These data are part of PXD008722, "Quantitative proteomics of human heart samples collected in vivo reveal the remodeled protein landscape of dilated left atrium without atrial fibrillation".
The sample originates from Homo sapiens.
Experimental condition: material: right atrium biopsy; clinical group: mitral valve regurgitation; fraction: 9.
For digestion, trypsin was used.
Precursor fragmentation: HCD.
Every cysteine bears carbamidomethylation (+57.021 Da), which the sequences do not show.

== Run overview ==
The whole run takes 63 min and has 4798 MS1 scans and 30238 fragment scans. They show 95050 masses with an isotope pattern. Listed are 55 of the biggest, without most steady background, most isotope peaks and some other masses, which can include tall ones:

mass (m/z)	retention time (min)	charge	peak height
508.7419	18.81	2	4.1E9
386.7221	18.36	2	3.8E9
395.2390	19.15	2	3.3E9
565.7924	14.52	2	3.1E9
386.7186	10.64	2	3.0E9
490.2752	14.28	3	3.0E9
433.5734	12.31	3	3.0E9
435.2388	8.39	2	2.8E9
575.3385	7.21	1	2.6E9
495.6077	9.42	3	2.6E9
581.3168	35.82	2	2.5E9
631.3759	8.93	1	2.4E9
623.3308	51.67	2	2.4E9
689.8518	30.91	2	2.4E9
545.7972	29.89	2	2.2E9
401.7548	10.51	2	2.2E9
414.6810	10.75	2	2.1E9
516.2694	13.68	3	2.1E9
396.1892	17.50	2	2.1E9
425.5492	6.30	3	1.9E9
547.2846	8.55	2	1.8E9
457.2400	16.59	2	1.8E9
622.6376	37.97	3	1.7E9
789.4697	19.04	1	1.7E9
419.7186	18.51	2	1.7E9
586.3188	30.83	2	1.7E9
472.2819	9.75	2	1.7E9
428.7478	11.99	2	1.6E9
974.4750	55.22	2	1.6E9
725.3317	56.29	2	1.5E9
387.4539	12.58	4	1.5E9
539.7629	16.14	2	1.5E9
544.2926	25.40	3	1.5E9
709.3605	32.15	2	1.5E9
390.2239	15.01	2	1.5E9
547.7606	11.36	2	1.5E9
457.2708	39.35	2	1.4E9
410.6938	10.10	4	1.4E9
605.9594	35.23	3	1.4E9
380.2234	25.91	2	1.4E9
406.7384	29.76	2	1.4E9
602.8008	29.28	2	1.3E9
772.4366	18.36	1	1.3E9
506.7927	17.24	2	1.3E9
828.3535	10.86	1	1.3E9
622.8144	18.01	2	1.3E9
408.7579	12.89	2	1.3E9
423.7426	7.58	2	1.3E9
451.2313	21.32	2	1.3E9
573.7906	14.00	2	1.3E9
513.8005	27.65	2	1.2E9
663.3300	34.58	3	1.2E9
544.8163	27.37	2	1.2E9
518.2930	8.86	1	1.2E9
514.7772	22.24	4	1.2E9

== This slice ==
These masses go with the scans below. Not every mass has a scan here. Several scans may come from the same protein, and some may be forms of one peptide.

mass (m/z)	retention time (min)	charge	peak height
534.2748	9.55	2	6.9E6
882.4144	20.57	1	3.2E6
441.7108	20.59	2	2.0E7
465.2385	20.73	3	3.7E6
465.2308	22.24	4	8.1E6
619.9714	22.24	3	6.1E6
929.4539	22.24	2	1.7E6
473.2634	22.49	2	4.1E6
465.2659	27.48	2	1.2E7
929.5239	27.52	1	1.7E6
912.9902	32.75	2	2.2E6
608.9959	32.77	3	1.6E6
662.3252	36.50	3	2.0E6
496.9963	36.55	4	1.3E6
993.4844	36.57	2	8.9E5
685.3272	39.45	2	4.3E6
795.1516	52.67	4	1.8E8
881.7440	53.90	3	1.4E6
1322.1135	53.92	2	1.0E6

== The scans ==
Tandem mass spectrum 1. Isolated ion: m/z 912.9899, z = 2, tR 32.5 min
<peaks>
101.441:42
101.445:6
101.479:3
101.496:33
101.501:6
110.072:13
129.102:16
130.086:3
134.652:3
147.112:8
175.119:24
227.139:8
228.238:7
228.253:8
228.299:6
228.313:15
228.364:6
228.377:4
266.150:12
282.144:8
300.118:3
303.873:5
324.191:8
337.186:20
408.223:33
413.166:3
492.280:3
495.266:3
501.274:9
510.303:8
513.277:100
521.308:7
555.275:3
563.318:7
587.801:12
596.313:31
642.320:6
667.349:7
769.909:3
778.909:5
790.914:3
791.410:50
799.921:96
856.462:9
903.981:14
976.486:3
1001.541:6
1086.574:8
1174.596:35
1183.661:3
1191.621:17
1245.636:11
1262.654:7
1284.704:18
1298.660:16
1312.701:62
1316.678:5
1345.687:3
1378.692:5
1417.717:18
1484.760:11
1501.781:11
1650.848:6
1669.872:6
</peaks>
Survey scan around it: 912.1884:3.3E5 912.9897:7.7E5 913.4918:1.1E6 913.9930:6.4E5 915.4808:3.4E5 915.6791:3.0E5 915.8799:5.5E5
Call: (ac)-ALPPAAAPPAGAREPPGSR (prob. 99%)
Assignments: y1 (175.119); y5 (513.277); y6 (642.320); y12 (1191.621); y12^2+ (596.313); y13 (1262.654); y14^2+ (667.349); y16 (1501.781); y17^2+ (799.921); y18^2+ (856.462); b2 (227.139); b3 (324.191); b5 (492.280); b6 (563.318); b13 (1183.661); b14 (1312.701); b18 (1650.848); y5-18 (495.266); y12-17 (1174.596); y12-17^2+ (587.801); y13-17 (1245.636); y14-17 (1316.678); y16-17 (1484.760); y17-18^2+ (790.914); y17-17^2+ (791.410); a14 (1284.704); precursor-18^2+ (903.981); int. PPA (266.150); int. PPAA (337.186); int. PPAAA (408.223)

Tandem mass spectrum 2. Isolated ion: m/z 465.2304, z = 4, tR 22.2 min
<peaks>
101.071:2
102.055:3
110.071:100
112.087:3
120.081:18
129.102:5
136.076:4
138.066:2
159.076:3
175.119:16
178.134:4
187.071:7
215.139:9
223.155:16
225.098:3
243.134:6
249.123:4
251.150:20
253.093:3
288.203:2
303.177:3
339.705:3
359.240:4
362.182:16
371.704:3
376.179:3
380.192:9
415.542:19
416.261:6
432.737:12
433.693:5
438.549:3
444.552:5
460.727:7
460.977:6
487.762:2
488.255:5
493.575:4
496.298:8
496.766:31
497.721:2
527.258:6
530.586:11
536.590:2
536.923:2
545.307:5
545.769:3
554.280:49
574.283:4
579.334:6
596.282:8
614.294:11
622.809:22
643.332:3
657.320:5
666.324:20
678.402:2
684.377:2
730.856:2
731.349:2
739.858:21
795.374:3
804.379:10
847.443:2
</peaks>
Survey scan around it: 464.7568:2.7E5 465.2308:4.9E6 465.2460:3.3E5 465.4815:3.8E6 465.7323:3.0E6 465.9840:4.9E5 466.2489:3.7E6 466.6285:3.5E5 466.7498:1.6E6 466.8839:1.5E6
Call: HLEFSHDQYRELQR (prob. 99%)
Assignments: y1 (175.119); y2 (303.177); y3 (416.261); y4 (545.307); y6^2+ (432.737); y7^2+ (496.766); y8^2+ (554.280); y9^2+ (622.809); y9^3+ (415.542); y10^2+ (666.324); y10^3+ (444.552); y11^2+ (739.858); y11^3+ (493.575); y12^2+ (804.379); y12^3+ (536.590); y13^3+ (574.283); b2 (251.150); b3 (380.192); b4 (527.258); b5 (614.294); b6^2+ (376.179); b7^2+ (433.693); b8^2+ (497.721); y5-17 (684.377); y6-17 (847.443); y7-18^2+ (487.762); y7-17^2+ (488.255); y8-17^2+ (545.769); y10-18^2+ (657.320); y11-18^2+ (730.856); y11-17^2+ (731.349); y12-18^2+ (795.374); b3-18 (362.182); b5-18 (596.282); a2 (223.155); precursor-18^4+ (460.727); precursor-17^4+ (460.977); int. LE-28 (215.139); int. SH (225.098); int. LE (243.134); int. HD (253.093); imm(Q) (101.071); imm(E) (102.055); imm(H) (110.071); imm(R-17) (112.087); imm(F) (120.081); imm(Y) (136.076); y12^3+ iso1 (536.923)

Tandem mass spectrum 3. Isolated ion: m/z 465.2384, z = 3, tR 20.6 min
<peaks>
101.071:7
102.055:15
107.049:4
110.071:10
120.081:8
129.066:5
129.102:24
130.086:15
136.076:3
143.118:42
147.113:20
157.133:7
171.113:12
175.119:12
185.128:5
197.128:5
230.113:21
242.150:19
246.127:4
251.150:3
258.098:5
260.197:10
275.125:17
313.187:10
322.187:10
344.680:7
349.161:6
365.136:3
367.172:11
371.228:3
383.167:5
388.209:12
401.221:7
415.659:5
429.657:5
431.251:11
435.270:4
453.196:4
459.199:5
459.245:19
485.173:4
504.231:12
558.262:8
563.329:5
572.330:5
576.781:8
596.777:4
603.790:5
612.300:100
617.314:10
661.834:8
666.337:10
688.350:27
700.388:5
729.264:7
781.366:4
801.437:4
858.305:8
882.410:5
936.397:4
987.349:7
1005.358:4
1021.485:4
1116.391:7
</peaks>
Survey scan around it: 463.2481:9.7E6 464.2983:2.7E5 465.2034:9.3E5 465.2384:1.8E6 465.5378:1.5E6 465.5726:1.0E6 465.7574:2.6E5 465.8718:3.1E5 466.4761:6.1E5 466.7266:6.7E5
Call: AVANRTDACFIR (prob. 99%)
Assignments: y1 (175.119); y3 (435.270); y5 (666.337); y6 (781.366); y7 (882.410); y9^2+ (576.781); y10^2+ (612.300); y11^2+ (661.834); b2 (171.113); b3 (242.150); y8-17 (1021.485); y10-17^2+ (603.790); a2 (143.118); imm(F) (120.081)

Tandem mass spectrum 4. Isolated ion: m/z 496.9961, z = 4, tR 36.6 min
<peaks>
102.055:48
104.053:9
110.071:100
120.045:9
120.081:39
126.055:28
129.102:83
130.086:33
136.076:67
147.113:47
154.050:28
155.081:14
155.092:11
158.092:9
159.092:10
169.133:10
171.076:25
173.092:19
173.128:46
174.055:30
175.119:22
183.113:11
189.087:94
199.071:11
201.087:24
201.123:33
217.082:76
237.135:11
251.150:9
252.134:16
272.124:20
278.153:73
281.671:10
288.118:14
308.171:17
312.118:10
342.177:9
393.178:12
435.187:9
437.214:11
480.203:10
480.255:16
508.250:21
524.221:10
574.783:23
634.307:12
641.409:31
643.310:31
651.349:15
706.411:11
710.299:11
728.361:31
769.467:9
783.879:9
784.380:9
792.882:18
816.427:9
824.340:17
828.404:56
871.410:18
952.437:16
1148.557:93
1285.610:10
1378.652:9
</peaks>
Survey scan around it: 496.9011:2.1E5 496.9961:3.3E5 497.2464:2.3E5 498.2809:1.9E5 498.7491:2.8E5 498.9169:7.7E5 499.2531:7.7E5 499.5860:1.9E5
Call: ISEAEAVHPVKNWMDMK (prob. 99%)
Assignments: y1 (147.113); y2 (278.153); y3 (393.178); y4 (524.221); y5 (710.299); y6 (824.340); y7 (952.437); y9 (1148.557); y9^2+ (574.783); y10 (1285.610); y10^2+ (643.310); y12^2+ (728.361); y13^2+ (792.882); y14^2+ (828.404); b2 (201.123); y1-18 (129.102); y1-17 (130.086); y10-18^2+ (634.307); y13-18^2+ (783.879); y13-17^2+ (784.380); b2-18 (183.113); a2 (173.128); int. EA-28 (173.092); int. SE-28 (189.087); int. SE-18 (199.071); int. EA (201.087); int. SE (217.082); int. VH (237.135); int. AEA (272.124); int. SEA (288.118); int. AVH (308.171); int. EAVH (437.214); imm(E) (102.055); imm(M) (104.053); imm(H) (110.071); imm(W) (159.092)

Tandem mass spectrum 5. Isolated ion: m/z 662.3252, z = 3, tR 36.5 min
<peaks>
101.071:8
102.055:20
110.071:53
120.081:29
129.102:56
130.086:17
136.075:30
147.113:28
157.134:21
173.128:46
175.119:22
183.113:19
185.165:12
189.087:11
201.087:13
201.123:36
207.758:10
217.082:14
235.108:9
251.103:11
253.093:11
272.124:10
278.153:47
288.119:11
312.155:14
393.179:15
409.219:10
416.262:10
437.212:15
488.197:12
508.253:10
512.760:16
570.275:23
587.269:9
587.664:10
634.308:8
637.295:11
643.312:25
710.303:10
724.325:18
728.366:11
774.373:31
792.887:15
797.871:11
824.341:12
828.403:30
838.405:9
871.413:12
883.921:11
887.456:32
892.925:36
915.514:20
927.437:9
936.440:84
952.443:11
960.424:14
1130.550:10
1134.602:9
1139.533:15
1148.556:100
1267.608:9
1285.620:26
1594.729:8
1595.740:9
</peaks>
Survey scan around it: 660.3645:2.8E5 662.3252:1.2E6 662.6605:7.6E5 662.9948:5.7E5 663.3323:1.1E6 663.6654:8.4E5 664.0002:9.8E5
Same neutral mass as scan 4, at another charge and at about the same time. The peaks in common include scan 4's y6, y7, y9, y10, y10^2+, y12^2+, y13^2+ and y14^2+.
Call: ISEAEAVHPVKNWMDMK (prob. 99%)
Assignments: y1 (147.113); y2 (278.153); y3 (393.179); y5 (710.303); y6 (824.341); y7 (952.443); y9 (1148.556); y10 (1285.620); y10^2+ (643.312); y12^2+ (728.366); y13^2+ (792.887); y14^2+ (828.403); y15^2+ (892.925); y16^2+ (936.440); b2 (201.123); y1-18 (129.102); y1-17 (130.086); y9-18 (1130.550); y10-18 (1267.608); y10-18^2+ (634.308); y15-18^2+ (883.921); y16-18^2+ (927.437); b2-18 (183.113); b3-18 (312.155); a2 (173.128); int. SE-28 (189.087); int. EA (201.087); int. SE (217.082); int. AEA (272.124); int. SEA (288.119); int. EAVH (437.212); imm(E) (102.055); imm(H) (110.071)

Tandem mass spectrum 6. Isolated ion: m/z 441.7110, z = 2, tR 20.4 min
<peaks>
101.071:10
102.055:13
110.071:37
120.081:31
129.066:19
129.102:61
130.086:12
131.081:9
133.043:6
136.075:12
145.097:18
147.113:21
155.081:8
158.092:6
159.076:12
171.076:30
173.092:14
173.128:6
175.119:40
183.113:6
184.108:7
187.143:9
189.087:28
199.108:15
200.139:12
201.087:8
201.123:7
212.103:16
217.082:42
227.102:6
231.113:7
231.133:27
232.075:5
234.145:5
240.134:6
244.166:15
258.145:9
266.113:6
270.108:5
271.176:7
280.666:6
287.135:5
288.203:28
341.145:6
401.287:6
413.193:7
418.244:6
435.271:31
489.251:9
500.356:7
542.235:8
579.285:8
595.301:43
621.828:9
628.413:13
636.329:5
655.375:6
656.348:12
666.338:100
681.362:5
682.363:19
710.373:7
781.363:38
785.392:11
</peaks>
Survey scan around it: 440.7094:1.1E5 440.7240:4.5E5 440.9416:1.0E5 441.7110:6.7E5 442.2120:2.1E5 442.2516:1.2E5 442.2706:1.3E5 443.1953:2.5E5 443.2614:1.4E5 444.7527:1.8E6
Relative to scan 3, the neutral mass is about 511.29 Da lighter. Shared peaks include scan 3's y1, y3, y5 and y6.
Call: TDACFIR (prob. 99%)
Assignments: y1 (175.119); y2 (288.203); y3 (435.271); y4 (595.301); y5 (666.338); y6 (781.363); b2 (217.082); y1-17 (158.092); y2-17 (271.176); y3-17 (418.244); b3-18 (270.108); a2 (189.087); int. AC (232.075); imm(F) (120.081); imm(C(cam)) (133.043)

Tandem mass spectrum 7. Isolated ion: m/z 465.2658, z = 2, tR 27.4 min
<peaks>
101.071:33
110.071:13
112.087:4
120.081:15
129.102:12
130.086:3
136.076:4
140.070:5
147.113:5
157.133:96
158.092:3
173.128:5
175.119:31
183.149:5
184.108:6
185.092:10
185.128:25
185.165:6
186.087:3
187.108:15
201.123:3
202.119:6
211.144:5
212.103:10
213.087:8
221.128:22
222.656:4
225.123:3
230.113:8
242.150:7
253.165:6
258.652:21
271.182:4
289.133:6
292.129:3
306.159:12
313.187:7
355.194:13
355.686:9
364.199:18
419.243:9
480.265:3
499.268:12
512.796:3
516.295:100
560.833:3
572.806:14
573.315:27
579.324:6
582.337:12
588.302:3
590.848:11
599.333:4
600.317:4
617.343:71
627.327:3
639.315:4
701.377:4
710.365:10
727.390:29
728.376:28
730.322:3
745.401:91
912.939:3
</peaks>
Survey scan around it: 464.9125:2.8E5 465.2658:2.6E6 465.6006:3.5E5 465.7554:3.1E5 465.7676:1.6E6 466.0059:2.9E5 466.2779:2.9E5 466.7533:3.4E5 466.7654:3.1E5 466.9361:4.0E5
Call: ALQTPLMR (prob. 99%)
Assignments: y1 (175.119); y2 (306.159); y3 (419.243); y4 (516.295); y4^2+ (258.652); y5 (617.343); y6 (745.401); b2 (185.128); b3 (313.187); y1-17 (158.092); y2-17 (289.133); y4-17 (499.268); y5-18 (599.333); y5-17 (600.317); y6-18 (727.390); y6-17 (728.376); y6-18^2+ (364.199); a2 (157.133); int. PL-28 (183.149); int. QT-28 (202.119); int. PL (211.144); int. QT-18 (212.103); int. QT (230.113); int. LQ (242.150); imm(Q) (101.071); imm(R-17) (112.087)

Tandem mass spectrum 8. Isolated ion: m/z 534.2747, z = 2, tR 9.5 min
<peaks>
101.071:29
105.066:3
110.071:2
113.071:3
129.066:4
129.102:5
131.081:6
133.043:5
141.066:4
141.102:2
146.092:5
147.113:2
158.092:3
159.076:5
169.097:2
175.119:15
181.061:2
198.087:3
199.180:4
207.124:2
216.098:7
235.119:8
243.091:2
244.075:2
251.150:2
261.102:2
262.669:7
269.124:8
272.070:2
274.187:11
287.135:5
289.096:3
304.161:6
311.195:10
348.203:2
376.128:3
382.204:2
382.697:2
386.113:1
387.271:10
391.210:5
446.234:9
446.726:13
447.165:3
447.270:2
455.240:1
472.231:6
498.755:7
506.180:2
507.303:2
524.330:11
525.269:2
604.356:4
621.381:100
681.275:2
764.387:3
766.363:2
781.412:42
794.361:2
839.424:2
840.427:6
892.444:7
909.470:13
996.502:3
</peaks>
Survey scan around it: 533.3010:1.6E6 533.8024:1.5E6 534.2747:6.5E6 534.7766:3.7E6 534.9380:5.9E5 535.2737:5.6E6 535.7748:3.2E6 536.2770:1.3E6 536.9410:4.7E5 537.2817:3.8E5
Call: ASQCPHIVR (prob. 99%)
Assignments: y1 (175.119); y2 (274.187); y3 (387.271); y4 (524.330); y4^2+ (262.669); y5 (621.381); y5^2+ (311.195); y6 (781.412); y6^2+ (391.210); y7 (909.470); y7^2+ (455.240); y8 (996.502); y8^2+ (498.755); b2 (159.076); b3 (287.135); b4 (447.165); b6 (681.275); b7 (794.361); y1-17 (158.092); y4-17 (507.303); y5-17 (604.356); y6-17 (764.387); y6-17^2+ (382.697); y7-17 (892.444); y7-17^2+ (446.726); b2-18 (141.066); b3-18 (269.124); a2 (131.081); a7 (766.363); precursor-18^2+ (525.269); int. SQ-18 (198.087); int. PH-28 (207.124); int. SQ (216.098); int. PH (235.119); int. HI (251.150); int. QC-28 (261.102); int. QC (289.096); int. PHI (348.203); int. SQC (376.128); int. PHIV (447.270); imm(Q) (101.071); imm(H) (110.071); imm(C(cam)) (133.043)

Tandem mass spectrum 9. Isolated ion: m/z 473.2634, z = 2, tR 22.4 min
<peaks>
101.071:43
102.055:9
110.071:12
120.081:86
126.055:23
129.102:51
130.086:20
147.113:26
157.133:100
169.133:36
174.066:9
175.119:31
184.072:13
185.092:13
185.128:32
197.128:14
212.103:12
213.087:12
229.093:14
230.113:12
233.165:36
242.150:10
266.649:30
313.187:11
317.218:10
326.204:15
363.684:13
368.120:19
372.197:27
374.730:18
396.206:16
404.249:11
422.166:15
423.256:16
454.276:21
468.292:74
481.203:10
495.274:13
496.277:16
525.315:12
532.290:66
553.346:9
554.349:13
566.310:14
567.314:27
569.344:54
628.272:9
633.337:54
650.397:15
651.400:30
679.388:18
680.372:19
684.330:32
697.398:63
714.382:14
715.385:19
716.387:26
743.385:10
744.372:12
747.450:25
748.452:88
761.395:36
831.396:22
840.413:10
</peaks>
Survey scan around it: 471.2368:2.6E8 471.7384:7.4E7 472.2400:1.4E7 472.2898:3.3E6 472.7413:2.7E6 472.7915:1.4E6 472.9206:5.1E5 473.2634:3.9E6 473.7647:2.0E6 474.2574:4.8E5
Relative to scan 7, this peptide measures about 16.00 Da heavier. The peaks in common include that scan's b2, b3 and y1. Shifted by that mass, divided by the ion's charge: scan 7's y4 to 532.290, y4^2+ to 266.649, y5 to 633.337, y6 to 761.395.
Call: ALQTPLM(ox)R (prob. 98%)
Assignments: y1 (175.119); y4 (532.290); y4^2+ (266.649); y5 (633.337); y6 (761.395); b2 (185.128); b3 (313.187); y4-64 (468.292); y5-64 (569.344); y6-64 (697.398); y6-18 (743.385); y6-17 (744.372); y6-18^2+ (372.197); a2 (157.133); imm(Q) (101.071)

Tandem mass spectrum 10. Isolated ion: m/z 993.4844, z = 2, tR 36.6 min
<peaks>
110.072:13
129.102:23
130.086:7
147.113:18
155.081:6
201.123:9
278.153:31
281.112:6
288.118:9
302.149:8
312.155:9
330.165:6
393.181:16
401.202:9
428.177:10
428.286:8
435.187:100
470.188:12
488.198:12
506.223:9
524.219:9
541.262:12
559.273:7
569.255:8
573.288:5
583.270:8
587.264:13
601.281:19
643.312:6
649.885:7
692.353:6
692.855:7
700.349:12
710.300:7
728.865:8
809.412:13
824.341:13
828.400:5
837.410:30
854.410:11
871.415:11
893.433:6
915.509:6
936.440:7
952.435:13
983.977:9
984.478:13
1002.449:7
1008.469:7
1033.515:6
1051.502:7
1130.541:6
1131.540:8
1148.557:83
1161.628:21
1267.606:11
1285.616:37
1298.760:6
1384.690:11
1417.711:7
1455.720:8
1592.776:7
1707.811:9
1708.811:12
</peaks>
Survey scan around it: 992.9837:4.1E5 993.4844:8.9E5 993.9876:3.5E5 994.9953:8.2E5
Call: ISEAEAVHPVKNWMDMK picked at isotope +1 (prob. 99%)
Assignments: y1 (147.113); y2 (278.153); y3 (393.181); y4 (524.219); y5 (710.300); y6 (824.341); y7 (952.435); y8 (1051.502); y9 (1148.557); y10 (1285.616); y10^2+ (643.312); y11 (1384.690); y12 (1455.720); y14^2+ (828.400); y16^2+ (936.440); b2 (201.123); b3 (330.165); b4 (401.202); b6 (601.281); b7 (700.349); b8 (837.410); b11 (1161.628); b14 (1592.776); b15 (1707.811); b15^2+ (854.410); y1-18 (129.102); y1-17 (130.086); y9-18 (1130.541); y9-17 (1131.540); y10-18 (1267.606); b3-18 (312.155); b6-18 (583.270); a6 (573.288); a8 (809.412); precursor-18^2+ (983.977); precursor-17^2+ (984.478); int. SEA (288.118); imm(H) (110.072); b15 iso1 (1708.811)

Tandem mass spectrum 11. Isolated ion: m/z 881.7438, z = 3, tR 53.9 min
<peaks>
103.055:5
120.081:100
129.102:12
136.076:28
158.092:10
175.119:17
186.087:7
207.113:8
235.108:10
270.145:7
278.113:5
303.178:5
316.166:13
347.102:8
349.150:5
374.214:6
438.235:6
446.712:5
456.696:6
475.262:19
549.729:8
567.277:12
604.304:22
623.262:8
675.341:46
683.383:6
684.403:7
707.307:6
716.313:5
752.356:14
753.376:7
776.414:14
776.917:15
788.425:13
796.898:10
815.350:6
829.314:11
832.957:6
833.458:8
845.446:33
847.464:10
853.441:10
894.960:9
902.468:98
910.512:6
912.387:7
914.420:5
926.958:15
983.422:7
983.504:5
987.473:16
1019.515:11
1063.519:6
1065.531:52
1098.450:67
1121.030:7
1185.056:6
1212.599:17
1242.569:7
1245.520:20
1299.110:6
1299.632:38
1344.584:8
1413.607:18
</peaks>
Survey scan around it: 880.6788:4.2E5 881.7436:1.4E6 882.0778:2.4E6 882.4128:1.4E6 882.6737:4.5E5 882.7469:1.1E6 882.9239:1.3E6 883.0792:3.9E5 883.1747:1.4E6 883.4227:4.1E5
Call: TPAPAEGQCADFVSFYGGLAETAQR (prob. 98%)
Assignments: y1 (175.119); y2 (303.178); y3 (374.214); y4 (475.262); y5 (604.304); y6 (675.341); y7 (788.425); y8 (845.446); y9 (902.468); y10 (1065.531); y11 (1212.599); y12 (1299.632); b3 (270.145); b5 (438.235); b6 (567.277); b8 (752.356); b9 (912.387); b10 (983.422); b11 (1098.450); b12 (1245.520); b13 (1344.584); y1-17 (158.092); b14-18 (1413.607); int. GQ (186.087); int. SF-28 (207.113); int. SF (235.108); int. YGG (278.113); int. CAD (347.102); imm(F) (120.081); imm(Y) (136.076)

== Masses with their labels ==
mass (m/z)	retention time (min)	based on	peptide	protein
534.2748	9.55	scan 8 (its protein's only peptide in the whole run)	ASQCPHIVR	MAPKAPK2 (rests on one peptide)
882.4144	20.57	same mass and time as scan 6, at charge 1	TDACFIR	PSMC2
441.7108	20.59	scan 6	TDACFIR	PSMC2
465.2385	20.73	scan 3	AVANRTDACFIR	PSMC2
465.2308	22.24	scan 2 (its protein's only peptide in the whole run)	HLEFSHDQYRELQR	NANS (rests on one peptide)
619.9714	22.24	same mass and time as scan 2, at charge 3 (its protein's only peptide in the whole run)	HLEFSHDQYRELQR	NANS (rests on one peptide)
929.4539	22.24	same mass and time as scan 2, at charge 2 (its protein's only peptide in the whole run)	HLEFSHDQYRELQR	NANS (rests on one peptide)
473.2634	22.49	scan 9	ALQTPLM(ox)R	MLYCD
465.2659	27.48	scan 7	ALQTPLMR	MLYCD
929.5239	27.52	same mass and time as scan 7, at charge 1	ALQTPLMR	MLYCD
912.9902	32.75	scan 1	(ac)-ALPPAAAPPAGAREPPGSR	EIF4E3
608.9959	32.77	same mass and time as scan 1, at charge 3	(ac)-ALPPAAAPPAGAREPPGSR	EIF4E3
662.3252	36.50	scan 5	ISEAEAVHPVKNWMDMK	MLYCD
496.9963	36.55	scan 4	ISEAEAVHPVKNWMDMK	MLYCD
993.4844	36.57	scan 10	ISEAEAVHPVKNWMDMK picked at isotope +1	MLYCD
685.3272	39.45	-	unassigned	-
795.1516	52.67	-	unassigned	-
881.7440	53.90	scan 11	TPAPAEGQCADFVSFYGGLAETAQR	MLYCD
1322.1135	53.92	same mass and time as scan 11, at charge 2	TPAPAEGQCADFVSFYGGLAETAQR	MLYCD

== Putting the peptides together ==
- Scans 3 and 6: 2 peptides of 26S proteasome regulatory subunit 7 (PSMC2, P35998). These scans cover residues 228-239 of its 433 residues.
- Scans 4, 5, 7, 9, 10 and 11: 3 peptides of Malonyl-CoA decarboxylase, mitochondrial (MLYCD, O95822). These scans cover residues 60-84, 212-228 and 393-400 of its 493 residues.